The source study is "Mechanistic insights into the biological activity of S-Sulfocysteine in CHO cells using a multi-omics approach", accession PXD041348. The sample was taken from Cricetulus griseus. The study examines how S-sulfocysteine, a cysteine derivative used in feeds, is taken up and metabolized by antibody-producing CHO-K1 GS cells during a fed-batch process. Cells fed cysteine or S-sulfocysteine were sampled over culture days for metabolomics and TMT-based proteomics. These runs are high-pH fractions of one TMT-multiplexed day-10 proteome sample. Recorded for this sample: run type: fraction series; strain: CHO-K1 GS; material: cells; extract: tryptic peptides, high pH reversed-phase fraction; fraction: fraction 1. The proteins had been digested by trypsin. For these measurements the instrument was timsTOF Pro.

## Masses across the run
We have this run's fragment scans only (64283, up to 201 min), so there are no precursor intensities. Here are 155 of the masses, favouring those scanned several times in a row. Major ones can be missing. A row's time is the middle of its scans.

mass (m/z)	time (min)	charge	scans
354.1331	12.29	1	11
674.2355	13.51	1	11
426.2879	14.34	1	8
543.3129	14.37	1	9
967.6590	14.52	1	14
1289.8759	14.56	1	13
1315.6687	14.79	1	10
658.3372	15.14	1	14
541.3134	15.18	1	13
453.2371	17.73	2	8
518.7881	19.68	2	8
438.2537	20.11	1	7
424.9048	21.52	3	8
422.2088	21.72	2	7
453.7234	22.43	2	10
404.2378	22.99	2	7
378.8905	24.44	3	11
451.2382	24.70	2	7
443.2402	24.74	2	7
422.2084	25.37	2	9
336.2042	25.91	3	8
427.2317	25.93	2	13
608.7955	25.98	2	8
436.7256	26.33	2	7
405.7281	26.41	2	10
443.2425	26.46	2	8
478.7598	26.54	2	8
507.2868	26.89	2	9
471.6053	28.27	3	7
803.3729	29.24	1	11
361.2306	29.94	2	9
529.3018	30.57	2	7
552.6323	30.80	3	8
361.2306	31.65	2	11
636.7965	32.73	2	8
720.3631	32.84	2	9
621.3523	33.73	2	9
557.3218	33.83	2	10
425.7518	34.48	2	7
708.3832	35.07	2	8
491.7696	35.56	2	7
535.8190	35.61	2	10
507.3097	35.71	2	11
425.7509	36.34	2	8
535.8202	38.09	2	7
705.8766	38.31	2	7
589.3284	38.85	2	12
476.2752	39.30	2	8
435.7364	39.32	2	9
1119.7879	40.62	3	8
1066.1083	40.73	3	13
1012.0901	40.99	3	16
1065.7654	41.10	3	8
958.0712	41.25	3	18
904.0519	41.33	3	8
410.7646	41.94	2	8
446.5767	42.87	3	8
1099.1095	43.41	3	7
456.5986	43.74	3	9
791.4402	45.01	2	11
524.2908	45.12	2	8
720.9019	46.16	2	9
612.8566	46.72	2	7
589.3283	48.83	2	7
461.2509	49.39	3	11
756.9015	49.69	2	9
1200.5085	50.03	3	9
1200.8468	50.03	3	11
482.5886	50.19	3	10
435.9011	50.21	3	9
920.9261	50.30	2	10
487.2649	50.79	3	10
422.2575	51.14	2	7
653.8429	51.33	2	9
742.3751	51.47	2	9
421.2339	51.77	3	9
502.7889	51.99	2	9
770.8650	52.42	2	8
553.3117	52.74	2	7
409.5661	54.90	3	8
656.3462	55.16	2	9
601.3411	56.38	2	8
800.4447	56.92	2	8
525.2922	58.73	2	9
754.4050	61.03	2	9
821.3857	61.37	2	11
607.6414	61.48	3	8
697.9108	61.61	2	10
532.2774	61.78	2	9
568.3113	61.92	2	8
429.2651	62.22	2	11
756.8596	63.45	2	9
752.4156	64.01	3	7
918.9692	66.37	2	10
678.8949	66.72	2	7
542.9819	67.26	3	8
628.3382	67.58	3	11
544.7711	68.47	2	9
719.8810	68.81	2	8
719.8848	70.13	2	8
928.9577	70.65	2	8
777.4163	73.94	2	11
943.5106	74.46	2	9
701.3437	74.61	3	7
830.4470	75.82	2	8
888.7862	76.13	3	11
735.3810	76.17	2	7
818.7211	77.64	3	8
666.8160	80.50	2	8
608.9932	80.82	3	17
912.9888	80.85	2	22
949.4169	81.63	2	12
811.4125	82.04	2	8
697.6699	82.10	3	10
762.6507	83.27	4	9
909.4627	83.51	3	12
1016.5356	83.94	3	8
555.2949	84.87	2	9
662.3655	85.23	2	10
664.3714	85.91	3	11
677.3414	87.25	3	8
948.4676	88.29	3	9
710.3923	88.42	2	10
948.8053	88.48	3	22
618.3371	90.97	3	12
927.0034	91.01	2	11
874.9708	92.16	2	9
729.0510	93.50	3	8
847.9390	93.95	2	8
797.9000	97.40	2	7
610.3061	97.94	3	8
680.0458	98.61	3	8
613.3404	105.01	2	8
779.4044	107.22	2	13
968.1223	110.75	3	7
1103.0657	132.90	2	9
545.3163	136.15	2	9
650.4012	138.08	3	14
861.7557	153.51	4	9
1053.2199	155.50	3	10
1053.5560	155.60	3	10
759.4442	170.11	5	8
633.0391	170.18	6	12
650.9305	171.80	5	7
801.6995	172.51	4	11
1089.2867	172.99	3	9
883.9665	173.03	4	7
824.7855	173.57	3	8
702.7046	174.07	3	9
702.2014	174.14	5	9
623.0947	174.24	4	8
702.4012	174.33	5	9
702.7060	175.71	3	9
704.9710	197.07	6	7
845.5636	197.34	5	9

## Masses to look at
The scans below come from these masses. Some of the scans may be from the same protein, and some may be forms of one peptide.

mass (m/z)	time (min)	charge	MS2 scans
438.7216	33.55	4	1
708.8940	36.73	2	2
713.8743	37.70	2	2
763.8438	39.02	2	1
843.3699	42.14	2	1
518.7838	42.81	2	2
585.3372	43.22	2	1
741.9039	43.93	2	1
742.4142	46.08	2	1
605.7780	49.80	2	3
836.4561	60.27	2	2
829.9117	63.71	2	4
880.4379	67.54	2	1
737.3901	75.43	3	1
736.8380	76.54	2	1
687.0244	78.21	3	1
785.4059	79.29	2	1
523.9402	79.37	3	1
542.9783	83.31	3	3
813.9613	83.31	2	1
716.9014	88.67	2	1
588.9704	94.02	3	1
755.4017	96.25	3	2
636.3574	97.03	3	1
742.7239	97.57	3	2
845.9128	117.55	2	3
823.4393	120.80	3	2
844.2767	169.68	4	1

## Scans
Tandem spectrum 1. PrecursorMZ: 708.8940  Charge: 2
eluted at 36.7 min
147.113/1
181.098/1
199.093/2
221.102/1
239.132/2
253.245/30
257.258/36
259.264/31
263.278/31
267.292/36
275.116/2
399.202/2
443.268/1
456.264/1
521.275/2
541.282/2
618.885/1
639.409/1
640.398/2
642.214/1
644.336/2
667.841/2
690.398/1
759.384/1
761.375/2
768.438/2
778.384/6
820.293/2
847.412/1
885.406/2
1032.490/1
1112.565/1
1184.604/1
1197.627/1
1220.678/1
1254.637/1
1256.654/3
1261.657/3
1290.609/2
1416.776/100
Best match: (tmtpro)-ESQESTK(tmtpro) (0.90)
Assignments:
y3: 639.41
b4-NH3: 761.38
y4: 768.44
b4: 778.38
b5-H2O: 847.41
parent: 1416.78

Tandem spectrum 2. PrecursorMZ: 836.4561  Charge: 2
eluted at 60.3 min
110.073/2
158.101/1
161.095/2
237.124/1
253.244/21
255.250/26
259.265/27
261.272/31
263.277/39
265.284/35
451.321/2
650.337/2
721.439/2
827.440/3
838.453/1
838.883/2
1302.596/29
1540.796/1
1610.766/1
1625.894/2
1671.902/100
Best match: (tmtpro)-DETAETGNVK(tmtpro) (0.90)
Assignments:
y1: 451.32
b3: 650.34
y4: 721.44
parent-H2O++: 827.44
parent: 1671.90

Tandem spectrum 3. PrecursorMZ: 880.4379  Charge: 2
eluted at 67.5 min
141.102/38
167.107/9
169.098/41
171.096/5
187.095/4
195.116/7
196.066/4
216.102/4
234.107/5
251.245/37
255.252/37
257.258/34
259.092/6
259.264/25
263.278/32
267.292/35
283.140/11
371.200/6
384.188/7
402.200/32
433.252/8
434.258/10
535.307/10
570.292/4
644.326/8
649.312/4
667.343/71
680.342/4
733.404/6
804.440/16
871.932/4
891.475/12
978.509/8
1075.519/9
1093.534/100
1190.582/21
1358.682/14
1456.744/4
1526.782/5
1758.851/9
Best match: (tmtpro)-ETPTASSDPPAPANT (0.99)
Assignments:
int. PA-CO: 141.10
int. PA: 169.10
y2-H2O: 216.10
y2: 234.11
int. PAN: 283.14
y4-H2O: 384.19
y4: 402.20
b1: 434.26
b2: 535.31
y6: 570.29
y7: 667.34
b4: 733.40
b5: 804.44
parent-NH3++: 871.93
b6: 891.48
b7: 978.51
b8-H2O: 1075.52
b8: 1093.53
b9: 1190.58
b11: 1358.68
b13: 1526.78

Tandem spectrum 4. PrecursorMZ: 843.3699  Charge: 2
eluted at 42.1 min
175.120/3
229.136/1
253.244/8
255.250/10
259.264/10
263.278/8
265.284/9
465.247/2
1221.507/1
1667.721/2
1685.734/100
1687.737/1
Best match: (tmtpro)-C(cam)PAAC(cam)EC(cam)SEAAR (0.60)
Assignments:
y1: 175.12
b1: 465.25
y11: 1221.51
parent: 1685.73

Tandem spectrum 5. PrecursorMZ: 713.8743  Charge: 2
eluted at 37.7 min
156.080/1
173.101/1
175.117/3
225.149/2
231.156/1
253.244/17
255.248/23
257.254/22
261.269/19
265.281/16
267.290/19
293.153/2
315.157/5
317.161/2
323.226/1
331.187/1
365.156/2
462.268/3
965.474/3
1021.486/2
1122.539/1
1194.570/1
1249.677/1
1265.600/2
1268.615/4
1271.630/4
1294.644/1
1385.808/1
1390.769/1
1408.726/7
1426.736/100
Best match: (tmtpro)-TAQSGSELSSR (0.90)
Assignments:
y1: 175.12
y4: 462.27
b7: 965.47
y10: 1021.49

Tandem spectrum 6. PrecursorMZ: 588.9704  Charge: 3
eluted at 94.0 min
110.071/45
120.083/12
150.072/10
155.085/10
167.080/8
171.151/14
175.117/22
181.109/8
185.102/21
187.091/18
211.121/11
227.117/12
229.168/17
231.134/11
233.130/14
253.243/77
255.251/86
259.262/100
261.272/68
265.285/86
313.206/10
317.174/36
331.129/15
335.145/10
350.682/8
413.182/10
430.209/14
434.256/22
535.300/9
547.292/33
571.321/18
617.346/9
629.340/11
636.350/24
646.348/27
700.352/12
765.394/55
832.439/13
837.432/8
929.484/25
Best match: (tmtpro)-TETEAPWVVEGSR (0.99)
Assignments:
y1: 175.12
y4-H2O: 430.21
b2: 535.30
y5: 547.29
b3: 636.35
y6: 646.35
b4: 765.39
y7: 832.44
y8: 929.48

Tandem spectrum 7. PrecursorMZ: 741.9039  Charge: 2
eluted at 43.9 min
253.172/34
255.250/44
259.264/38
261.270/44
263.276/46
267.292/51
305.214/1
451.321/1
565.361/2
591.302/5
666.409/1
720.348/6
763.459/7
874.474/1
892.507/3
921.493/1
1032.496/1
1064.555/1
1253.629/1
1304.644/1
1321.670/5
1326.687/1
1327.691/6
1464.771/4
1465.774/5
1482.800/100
Best match: (tmtpro)-NGDEPTNK(tmtpro) (0.90)
Assignments:
intact tag: 305.21
y1: 451.32
y2: 565.36
b3: 591.30
y3: 666.41
b4: 720.35
y4: 763.46
y5: 892.51
b7: 1032.50
y7: 1064.56
parent: 1482.80

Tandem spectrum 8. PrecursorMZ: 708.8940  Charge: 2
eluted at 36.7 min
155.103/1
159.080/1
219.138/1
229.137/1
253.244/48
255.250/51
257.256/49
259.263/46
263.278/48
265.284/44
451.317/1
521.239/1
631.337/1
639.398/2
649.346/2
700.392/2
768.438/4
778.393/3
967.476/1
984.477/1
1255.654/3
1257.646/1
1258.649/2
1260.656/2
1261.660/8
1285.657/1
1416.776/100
The same precursor as scan 1 and at about the same time. Recurring here: scan 1's b4, y3 and y4.
Best match: (tmtpro)-ESQESTK(tmtpro) (0.90)
Assignments:
y1: 451.32
b3-H2O: 631.34
y3: 639.40
b3: 649.35
parent-NH3++: 700.39
y4: 768.44
b4: 778.39
parent: 1416.78

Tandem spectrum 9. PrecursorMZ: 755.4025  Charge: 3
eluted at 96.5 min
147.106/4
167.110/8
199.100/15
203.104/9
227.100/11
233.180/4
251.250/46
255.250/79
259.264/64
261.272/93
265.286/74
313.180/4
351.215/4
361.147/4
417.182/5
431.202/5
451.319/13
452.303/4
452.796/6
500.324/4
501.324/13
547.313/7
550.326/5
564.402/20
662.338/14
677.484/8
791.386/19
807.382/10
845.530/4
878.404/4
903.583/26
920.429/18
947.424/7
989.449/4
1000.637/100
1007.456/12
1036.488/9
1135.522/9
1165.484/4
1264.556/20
Best match: (tmtpro)-NQDEESQEPPELLK(tmtpro) (0.99)
Assignments:
y1: 451.32
y5++: 452.30
b2: 547.31
int. PPELL: 550.33
y2: 564.40
b3: 662.34
y3: 677.48
b4: 791.39
y5: 903.58
b5: 920.43
b6-H2O: 989.45
y6: 1000.64
b6: 1007.46
b7: 1135.52
b8: 1264.56

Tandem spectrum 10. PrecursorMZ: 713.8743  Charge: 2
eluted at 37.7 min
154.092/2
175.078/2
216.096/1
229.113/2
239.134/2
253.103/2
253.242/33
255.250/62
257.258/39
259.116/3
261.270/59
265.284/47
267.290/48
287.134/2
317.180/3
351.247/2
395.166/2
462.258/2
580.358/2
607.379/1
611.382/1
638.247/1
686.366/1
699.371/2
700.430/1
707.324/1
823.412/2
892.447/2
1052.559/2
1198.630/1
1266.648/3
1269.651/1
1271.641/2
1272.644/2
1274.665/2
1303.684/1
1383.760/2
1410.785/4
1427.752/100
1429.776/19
Best match: (tmtpro)-TAQSGSELSSR (0.60)
Assignments:
y4: 462.26

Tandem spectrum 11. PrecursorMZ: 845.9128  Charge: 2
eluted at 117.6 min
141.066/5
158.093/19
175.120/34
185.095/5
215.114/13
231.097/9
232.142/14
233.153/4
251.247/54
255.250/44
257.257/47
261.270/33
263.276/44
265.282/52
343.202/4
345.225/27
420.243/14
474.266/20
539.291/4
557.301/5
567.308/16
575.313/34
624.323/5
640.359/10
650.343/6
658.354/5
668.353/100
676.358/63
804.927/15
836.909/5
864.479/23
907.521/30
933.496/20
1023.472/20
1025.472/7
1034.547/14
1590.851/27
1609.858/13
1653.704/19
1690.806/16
Best match: (tmtpro)-DFTPVC(triox)TTELGR (0.90)
Assignments:
y1-NH3: 158.09
y1: 175.12
y2-NH3: 215.11
int. TE: 231.10
y2: 232.14
y3: 345.23
b1: 420.24
y4: 474.27
y5-H2O: 557.30
b2: 567.31
y5: 575.31
a3: 640.36
b3-H2O: 650.34
y6-H2O: 658.35
b3: 668.35
y6: 676.36
parent-H2O++: 836.91
b5: 864.48
y9: 1023.47

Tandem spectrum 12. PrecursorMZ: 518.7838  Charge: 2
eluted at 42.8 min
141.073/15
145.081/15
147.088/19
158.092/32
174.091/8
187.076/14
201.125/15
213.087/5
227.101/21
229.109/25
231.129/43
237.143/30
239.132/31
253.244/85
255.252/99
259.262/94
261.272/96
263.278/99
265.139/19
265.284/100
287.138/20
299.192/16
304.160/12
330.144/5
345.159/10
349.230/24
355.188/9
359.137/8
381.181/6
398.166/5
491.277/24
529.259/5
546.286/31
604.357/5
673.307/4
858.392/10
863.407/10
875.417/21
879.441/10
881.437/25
Best match: no confident match

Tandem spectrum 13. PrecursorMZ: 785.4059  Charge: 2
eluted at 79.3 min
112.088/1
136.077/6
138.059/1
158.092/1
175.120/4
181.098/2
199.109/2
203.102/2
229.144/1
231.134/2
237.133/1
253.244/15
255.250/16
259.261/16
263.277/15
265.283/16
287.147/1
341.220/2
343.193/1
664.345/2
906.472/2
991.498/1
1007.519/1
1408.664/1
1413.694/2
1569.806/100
Best match: (tmtpro)-EETPTEYLQR (0.85)
Assignments:
imm. R-NH3: 112.09
imm. Y: 136.08
y1-NH3: 158.09
y1: 175.12
b3: 664.35
y7: 906.47
b6: 991.50
y8: 1007.52
parent: 1569.81

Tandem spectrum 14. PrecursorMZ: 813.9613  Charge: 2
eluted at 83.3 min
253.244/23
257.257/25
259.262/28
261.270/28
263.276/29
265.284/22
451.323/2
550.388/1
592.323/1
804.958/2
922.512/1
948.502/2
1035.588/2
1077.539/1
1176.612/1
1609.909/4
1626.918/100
Best match: (tmtpro)-ATDLDQEVK(tmtpro) (0.90)
Assignments:
y1: 451.32
y2: 550.39
b3: 592.32
parent-H2O++: 804.96
y5: 922.51
b6: 948.50
y6: 1035.59
b7: 1077.54
b8: 1176.61
parent: 1626.92

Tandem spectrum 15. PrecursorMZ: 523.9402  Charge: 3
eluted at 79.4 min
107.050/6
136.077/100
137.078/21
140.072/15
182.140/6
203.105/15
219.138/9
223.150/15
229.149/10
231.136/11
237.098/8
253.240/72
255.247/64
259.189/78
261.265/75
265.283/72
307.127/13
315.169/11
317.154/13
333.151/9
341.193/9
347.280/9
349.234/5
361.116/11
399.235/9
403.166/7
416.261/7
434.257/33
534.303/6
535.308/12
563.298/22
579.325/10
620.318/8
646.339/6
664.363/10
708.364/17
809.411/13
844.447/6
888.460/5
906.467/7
Best match: (tmtpro)-EETPTEYLQR (0.99)
Assignments:
imm. Y: 136.08
y3-NH3: 399.24
y3: 416.26
b1: 434.26
a2: 535.31
b2: 563.30
y4: 579.33
b3-H2O: 646.34
y5: 708.36
y6: 809.41
y7-H2O: 888.46
y7: 906.47

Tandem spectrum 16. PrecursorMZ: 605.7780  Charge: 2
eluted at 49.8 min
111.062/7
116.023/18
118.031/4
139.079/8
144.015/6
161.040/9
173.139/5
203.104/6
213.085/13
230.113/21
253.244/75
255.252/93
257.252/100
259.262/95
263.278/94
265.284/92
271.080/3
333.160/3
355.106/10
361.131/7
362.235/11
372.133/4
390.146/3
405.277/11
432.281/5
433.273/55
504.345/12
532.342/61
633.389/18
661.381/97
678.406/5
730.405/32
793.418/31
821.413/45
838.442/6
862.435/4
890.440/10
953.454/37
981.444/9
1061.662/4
Best match: (tmtpro)-GAVEC(cam)C(cam)PN (0.99)
Assignments:
y2-NH3: 213.09
y2: 230.11
b1: 362.24
y3-H2O: 372.13
y3: 390.15
a2: 405.28
b2: 433.27
a3: 504.35
b3: 532.34
a4: 633.39
b4: 661.38
a5: 793.42
b5: 821.41
a6: 953.45
b6: 981.44

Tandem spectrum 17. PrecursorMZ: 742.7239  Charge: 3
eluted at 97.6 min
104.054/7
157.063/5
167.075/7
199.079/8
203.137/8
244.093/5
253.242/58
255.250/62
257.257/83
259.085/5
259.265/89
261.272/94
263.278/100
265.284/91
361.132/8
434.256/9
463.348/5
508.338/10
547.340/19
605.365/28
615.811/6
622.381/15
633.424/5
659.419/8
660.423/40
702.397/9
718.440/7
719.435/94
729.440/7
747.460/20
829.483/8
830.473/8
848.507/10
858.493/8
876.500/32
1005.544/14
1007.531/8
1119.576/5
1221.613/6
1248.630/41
Best match: (tmtpro)-EILSEENEMQPNGK(tmtpro) (0.99)
Assignments:
imm. M: 104.05
b1: 434.26
y2: 508.34
b2: 547.34
y3-NH3: 605.37
y3: 622.38
b3: 660.42
y4-NH3: 702.40
y4: 719.44
b4-H2O: 729.44
b4: 747.46
y5-NH3: 830.47
a5: 848.51
b5-H2O: 858.49
b5: 876.50
b6: 1005.54
b7: 1119.58
y8: 1221.61
b8: 1248.63

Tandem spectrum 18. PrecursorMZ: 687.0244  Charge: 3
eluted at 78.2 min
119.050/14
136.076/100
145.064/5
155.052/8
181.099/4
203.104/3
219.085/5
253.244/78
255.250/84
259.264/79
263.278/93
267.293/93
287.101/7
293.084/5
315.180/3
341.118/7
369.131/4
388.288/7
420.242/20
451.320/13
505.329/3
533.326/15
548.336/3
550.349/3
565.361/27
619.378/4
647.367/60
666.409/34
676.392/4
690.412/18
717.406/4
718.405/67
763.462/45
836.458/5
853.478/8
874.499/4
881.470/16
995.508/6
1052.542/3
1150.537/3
Compared with scan 7, this peptide measures about 576.26 Da heavier. Recurring here: that scan's y1, y2, y3 and y4.
Best match: (tmtpro)-DINAYNGDEPTNK(tmtpro) (0.99)
Assignments:
imm. Y: 136.08
int. NGD: 287.10
b1: 420.24
y1: 451.32
a2: 505.33
b2: 533.33
y2-NH3: 548.34
y2: 565.36
a3: 619.38
b3: 647.37
y3: 666.41
a4: 690.41
b4: 718.41
y4: 763.46
a5: 853.48
y5-H2O: 874.50
b5: 881.47
b6: 995.51
b7: 1052.54
b8-NH3: 1150.54

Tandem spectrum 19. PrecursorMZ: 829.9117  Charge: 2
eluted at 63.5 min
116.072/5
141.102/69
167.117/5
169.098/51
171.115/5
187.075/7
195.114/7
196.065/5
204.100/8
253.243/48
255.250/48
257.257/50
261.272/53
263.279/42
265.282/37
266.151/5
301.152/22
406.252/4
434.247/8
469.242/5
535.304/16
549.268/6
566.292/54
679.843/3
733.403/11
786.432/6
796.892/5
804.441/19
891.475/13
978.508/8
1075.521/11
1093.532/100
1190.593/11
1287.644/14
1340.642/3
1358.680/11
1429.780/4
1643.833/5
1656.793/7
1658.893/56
Against scan 3, the neutral mass is about 101.05 Da lighter. Shared peaks include scan 3's b2, b4, b5, b6, b7, b8, b9 and b11. Shifted by that mass: scan 3's y4 to 301.15 (y3 here), y6 to 469.24 (y5 here), y7 to 566.29 (y6 here).
Best match: (tmtpro)-ETPTASSDPPAPAN (0.99)
Assignments:
y2-NH3: 187.08
y2: 204.10
int. PPA: 266.15
y3: 301.15
y5: 469.24
b2: 535.30
y6-NH3: 549.27
y6: 566.29
b4: 733.40
b5-H2O: 786.43
b5: 804.44
b6: 891.48
b7: 978.51
b8-H2O: 1075.52
b8: 1093.53
b9: 1190.59
b10: 1287.64
b11: 1358.68

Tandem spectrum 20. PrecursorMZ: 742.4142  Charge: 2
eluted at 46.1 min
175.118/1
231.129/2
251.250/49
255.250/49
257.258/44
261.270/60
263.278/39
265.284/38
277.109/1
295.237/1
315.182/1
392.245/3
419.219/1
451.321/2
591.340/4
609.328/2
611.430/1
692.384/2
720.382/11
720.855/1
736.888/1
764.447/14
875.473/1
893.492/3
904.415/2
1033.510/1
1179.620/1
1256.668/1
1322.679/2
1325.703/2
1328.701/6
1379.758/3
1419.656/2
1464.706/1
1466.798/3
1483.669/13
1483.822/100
Best match: (tmtpro)-SAQEPSEK(tmtpro) (0.90)
Assignments:
b1: 392.25
y1: 451.32
b3: 591.34
a4: 692.38
b4: 720.38
y4: 764.45
y5-H2O: 875.47
y5: 893.49
b7: 1033.51
parent: 1483.82

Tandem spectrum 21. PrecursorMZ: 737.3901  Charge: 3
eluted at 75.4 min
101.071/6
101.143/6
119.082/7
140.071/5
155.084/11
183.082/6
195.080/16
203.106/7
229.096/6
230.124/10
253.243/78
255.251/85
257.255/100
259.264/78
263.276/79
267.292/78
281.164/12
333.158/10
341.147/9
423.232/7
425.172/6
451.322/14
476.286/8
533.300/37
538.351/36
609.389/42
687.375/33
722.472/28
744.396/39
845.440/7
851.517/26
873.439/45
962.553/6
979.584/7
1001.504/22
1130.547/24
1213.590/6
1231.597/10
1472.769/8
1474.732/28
Best match: (tmtpro)-GGGGPGGEQETQELASK(tmtpro) (0.99)
Assignments:
imm. Q: 101.07
int. PGGE: 341.15
y1: 451.32
b3: 476.29
b4: 533.30
y2: 538.35
y3: 609.39
b6: 687.38
y4: 722.47
b7: 744.40
a8: 845.44
y5: 851.52
b8: 873.44
y6-NH3: 962.55
y6: 979.58
b9: 1001.50
b10: 1130.55
b11-H2O: 1213.59
b11: 1231.60

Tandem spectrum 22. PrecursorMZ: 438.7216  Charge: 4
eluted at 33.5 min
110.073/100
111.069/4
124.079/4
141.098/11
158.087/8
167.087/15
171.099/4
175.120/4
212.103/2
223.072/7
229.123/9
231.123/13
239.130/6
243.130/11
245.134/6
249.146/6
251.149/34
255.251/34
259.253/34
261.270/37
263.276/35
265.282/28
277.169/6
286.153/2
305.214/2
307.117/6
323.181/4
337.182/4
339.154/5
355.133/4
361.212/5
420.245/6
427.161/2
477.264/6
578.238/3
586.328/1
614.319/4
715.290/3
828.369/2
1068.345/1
Best match: (tmtpro)-DGHPNVLHDC(cam)QR (0.99)
Assignments:
imm. H: 110.07
y1: 175.12
y2-NH3: 286.15
intact tag: 305.21
b1: 420.25
b2: 477.26
y4: 578.24
a3: 586.33
b3: 614.32
y5: 715.29
y6: 828.37

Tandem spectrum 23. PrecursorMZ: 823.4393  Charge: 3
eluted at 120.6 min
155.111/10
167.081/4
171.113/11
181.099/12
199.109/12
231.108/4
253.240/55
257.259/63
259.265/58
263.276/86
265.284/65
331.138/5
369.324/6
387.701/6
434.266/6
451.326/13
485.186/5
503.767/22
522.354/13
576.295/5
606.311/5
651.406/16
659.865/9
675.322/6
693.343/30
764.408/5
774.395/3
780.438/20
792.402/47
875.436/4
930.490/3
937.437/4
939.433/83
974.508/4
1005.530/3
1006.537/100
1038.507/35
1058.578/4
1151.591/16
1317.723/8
Best match: (tmtpro)-EGDSVM(ox)VLPTIPEEEAK(tmtpro) (0.99)
Assignments:
int. PT-CO: 171.11
int. PT: 199.11
y1: 451.33
int. PEEE: 485.19
y6++: 503.77
y2: 522.35
b3: 606.31
y3: 651.41
b4-H2O: 675.32
b4: 693.34
a5: 764.41
b5-H2O: 774.40
y4: 780.44
b5: 792.40
b6-CH4SO: 875.44
b6: 939.43
b7-CH4SO: 974.51
y6: 1006.54
b7: 1038.51
b8: 1151.59
y9: 1317.72

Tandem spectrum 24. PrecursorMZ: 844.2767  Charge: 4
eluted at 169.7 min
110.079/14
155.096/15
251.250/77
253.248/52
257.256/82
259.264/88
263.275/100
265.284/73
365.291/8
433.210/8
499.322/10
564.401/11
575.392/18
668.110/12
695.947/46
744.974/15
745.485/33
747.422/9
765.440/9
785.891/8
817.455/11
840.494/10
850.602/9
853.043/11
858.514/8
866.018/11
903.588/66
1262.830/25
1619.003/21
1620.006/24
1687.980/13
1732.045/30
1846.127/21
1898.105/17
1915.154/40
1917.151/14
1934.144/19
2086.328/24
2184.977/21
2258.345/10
Best match: (tmtpro)-IK(tmtpro)PTTLQVENISIGGVLVPLELK(tmtpro) (0.90)
Assignments:
y2: 564.40
b7++: 695.95
b8++: 745.49
b2: 850.60
b10-NH3++: 858.51
y5: 903.59
b6: 1262.83
b9: 1619.00
b9 M+1: 1620.01
b11: 1846.13
b12-H2O: 1915.15

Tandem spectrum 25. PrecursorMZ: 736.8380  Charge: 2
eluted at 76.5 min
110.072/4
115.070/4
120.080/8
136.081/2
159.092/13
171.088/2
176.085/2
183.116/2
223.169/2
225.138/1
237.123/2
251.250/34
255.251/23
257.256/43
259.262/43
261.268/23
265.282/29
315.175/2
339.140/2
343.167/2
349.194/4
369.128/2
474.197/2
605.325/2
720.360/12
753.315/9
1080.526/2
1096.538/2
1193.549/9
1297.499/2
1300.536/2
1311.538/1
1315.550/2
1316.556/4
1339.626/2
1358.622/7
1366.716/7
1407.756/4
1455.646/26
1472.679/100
Best match: (tmtpro)-GGWDSRDDFN (0.30)
Assignments:
imm. F: 120.08
imm. W: 159.09
b3: 605.33
b4: 720.36
y6: 753.32
b8: 1193.55
parent: 1472.68

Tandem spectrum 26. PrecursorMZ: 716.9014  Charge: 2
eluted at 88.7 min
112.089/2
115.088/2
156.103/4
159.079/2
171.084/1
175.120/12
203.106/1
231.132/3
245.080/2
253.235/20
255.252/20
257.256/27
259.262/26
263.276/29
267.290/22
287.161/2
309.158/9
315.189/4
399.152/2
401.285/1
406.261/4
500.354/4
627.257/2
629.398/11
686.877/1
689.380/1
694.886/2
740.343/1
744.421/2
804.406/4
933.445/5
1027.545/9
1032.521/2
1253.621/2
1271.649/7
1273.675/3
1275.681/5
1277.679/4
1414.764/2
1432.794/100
Best match: (tmtpro)-TPGEDEVLLR (0.90)
Assignments:
y1: 175.12
y3: 401.29
b1: 406.26
y4: 500.35
y5: 629.40
b4: 689.38
y6: 744.42
b5: 804.41
b6: 933.45
y9: 1027.55
b7: 1032.52
parent: 1432.79

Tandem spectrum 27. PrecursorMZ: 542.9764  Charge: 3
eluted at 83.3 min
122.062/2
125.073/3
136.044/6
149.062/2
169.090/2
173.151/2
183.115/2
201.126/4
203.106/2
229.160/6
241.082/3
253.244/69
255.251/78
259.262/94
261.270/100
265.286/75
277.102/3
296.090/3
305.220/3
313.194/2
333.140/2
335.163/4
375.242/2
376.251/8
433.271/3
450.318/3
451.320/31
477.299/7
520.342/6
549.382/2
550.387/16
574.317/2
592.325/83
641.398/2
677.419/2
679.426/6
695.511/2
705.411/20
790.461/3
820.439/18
Same neutral mass as scan 14, in a different charge state and at about the same time. The peaks in common include that scan's b3, y1 and y2.
Best match: (tmtpro)-ATDLDQEVK(tmtpro) (0.99)
Assignments:
b1: 376.25
y1: 451.32
b2: 477.30
y2: 550.39
b3-H2O: 574.32
b3: 592.33
a4: 677.42
y3: 679.43
b4: 705.41
y4-NH3: 790.46
b5: 820.44

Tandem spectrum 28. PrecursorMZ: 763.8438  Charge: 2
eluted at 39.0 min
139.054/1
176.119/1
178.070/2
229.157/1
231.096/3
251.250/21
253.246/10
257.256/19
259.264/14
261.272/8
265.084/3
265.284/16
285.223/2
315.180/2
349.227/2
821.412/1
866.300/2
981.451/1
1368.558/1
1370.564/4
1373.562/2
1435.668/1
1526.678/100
Best match: (tmtpro)-GAVEC(cam)C(cam)PNC(cam)R (0.90)
Assignments:
b5: 821.41
y6: 866.30
b6: 981.45
parent: 1526.68

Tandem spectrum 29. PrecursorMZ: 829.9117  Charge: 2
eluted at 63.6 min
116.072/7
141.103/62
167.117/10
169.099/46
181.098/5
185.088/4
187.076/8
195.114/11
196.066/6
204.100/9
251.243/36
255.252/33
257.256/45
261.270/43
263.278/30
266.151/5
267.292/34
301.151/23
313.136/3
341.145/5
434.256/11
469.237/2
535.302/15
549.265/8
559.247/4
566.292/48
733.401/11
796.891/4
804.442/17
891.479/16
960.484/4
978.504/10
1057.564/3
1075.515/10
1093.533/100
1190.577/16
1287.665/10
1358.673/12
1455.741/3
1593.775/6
Same precursor as scan 19 and at about the same time. The peaks in common include scan 19's b7, b8, b9, b11, y2, y3, y5 and y6.
Best match: (tmtpro)-ETPTASSDPPAPAN (0.99)
Assignments:
int. PP-CO: 167.12
int. PP: 195.11
y2: 204.10
int. PPA: 266.15
y3: 301.15
b1: 434.26
y5: 469.24
b2: 535.30
y6-NH3: 549.27
y6: 566.29
b4: 733.40
b5: 804.44
b6: 891.48
b7-H2O: 960.48
b7: 978.50
b8-H2O: 1075.52
b8: 1093.53
b9: 1190.58
b11: 1358.67
b12: 1455.74

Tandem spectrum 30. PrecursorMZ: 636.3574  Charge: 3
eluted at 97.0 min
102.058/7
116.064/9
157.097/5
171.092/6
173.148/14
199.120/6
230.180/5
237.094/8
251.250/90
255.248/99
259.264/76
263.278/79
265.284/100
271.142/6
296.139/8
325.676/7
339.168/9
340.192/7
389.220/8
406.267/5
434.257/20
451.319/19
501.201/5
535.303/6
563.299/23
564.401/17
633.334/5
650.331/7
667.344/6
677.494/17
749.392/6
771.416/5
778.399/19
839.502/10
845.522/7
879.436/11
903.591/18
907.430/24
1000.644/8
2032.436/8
Against scan 9, the neutral mass is about 357.14 Da lighter. Recurring here: that scan's y1, y2, y3, y5 and y6. Moved by the same mass: that scan's b4 to 434.26 (b1 here), b5 to 563.30 (b2 here), b6 to 650.33 (b3 here), b7 to 778.40 (b4 here), b8 to 907.43 (b5 here).
Best match: (tmtpro)-EESQEPPELLK(tmtpro) (0.99)
Assignments:
a1: 406.27
b1: 434.26
y1: 451.32
a2: 535.30
b2: 563.30
y2: 564.40
b3: 650.33
y3: 677.49
b4: 778.40
a5: 879.44
y5: 903.59
b5: 907.43
y6: 1000.64

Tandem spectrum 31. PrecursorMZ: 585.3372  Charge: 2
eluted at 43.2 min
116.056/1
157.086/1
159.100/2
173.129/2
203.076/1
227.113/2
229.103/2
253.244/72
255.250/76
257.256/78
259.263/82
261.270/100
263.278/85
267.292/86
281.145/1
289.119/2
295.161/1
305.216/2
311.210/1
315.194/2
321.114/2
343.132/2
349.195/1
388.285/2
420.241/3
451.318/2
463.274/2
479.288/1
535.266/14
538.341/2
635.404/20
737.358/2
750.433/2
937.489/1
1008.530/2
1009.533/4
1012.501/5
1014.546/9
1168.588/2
Best match: no reliable match

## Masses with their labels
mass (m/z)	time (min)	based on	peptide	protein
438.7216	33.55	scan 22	(tmtpro)-DGHPNVLHDC(cam)QR	Hip1r
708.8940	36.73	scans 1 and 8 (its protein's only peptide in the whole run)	(tmtpro)-ESQESTK(tmtpro)	GRAM domain-containing protein 3 (G3H1B1) (rests on one peptide)
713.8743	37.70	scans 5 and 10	(tmtpro)-TAQSGSELSSR	Hip1r
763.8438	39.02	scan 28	(tmtpro)-GAVEC(cam)C(cam)PNC(cam)R	Dnaja1
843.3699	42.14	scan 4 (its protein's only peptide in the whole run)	(tmtpro)-C(cam)PAAC(cam)EC(cam)SEAAR (uncertain)	Tpbg, if the peptide is right (rests on one peptide)
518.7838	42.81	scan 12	unknown	-
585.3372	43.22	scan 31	unknown	-
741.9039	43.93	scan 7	(tmtpro)-NGDEPTNK(tmtpro)	Prdx6
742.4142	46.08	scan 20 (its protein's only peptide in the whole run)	(tmtpro)-SAQEPSEK(tmtpro)	ATPase family AAA domain-containing protein 2 (A0A9J7GL84) (rests on one peptide)
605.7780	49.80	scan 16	(tmtpro)-GAVEC(cam)C(cam)PN	Dnaja1
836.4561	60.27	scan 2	(tmtpro)-DETAETGNVK(tmtpro)	ATP-binding cassette, sub-family C member 3 (A0A8C2QFF0)
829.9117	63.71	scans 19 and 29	(tmtpro)-ETPTASSDPPAPAN	Clpp
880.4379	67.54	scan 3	(tmtpro)-ETPTASSDPPAPANT	Clpp
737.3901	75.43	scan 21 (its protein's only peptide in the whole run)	(tmtpro)-GGGGPGGEQETQELASK(tmtpro)	Purine rich element binding protein B (A0A8C2L9N9) (rests on one peptide)
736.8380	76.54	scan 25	(tmtpro)-GGWDSRDDFN (only a guess)	Eif4h, if the peptide is right
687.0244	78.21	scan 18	(tmtpro)-DINAYNGDEPTNK(tmtpro)	Prdx6
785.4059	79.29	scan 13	(tmtpro)-EETPTEYLQR	Abcf1
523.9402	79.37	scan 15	(tmtpro)-EETPTEYLQR	Abcf1
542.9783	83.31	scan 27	(tmtpro)-ATDLDQEVK(tmtpro)	Cand2
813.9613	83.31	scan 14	(tmtpro)-ATDLDQEVK(tmtpro)	Cand2
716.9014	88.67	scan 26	(tmtpro)-TPGEDEVLLR	ATP-binding cassette, sub-family C member 3 (A0A8C2QFF0)
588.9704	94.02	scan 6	(tmtpro)-TETEAPWVVEGSR	ATP-binding cassette, sub-family C member 3 (A0A8C2QFF0)
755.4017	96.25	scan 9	(tmtpro)-NQDEESQEPPELLK(tmtpro)	Abcf1
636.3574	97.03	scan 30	(tmtpro)-EESQEPPELLK(tmtpro)	Abcf1
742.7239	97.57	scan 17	(tmtpro)-EILSEENEMQPNGK(tmtpro)	long-chain-fatty-acid--CoA ligase (A0A8C2M8S7)
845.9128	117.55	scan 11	(tmtpro)-DFTPVC(triox)TTELGR	Prdx6
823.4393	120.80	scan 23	(tmtpro)-EGDSVM(ox)VLPTIPEEEAK(tmtpro)	Prdx6
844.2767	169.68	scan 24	(tmtpro)-IK(tmtpro)PTTLQVENISIGGVLVPLELK(tmtpro)	Cnrip1

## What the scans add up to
- Scans 2, 6 and 26: 3 peptides of ATP-binding cassette, sub-family C member 3 (A0A8C2QFF0). These scans cover residues 279-288, 942-951 and 1262-1274 of its 1523 residues.
- Scans 3, 19 and 29: 2 peptides of ATP-dependent Clp protease proteolytic subunit (Clpp, G3HCK3). These scans cover residues 258-272 of its 272 residues.
- Scans 5 and 22: 2 peptides of Huntingtin-interacting protein 1-related protein (Hip1r, A0A8C2MJ00). These scans cover residues 96-107 and 538-548 of its 1068 residues. Scan 10 may belong here too.
- Scans 7, 11, 18 and 23: 4 peptides of Peroxiredoxin-6 (Prdx6, A0A8C2LBB3). These scans cover residues 42-53, 85-97 and 183-199 of its 224 residues.
- Scans 9, 13, 15 and 30: 3 peptides of ATP-binding cassette sub-family F member 1 (Abcf1, A0A9J7J6T0). These scans cover residues 588-601 and 702-711 of its 843 residues.
- Scans 16 and 28: 2 peptides of DnaJ homolog subfamily A member 1 (Dnaja1, Q76G10). These scans cover residues 145-154 of its 397 residues.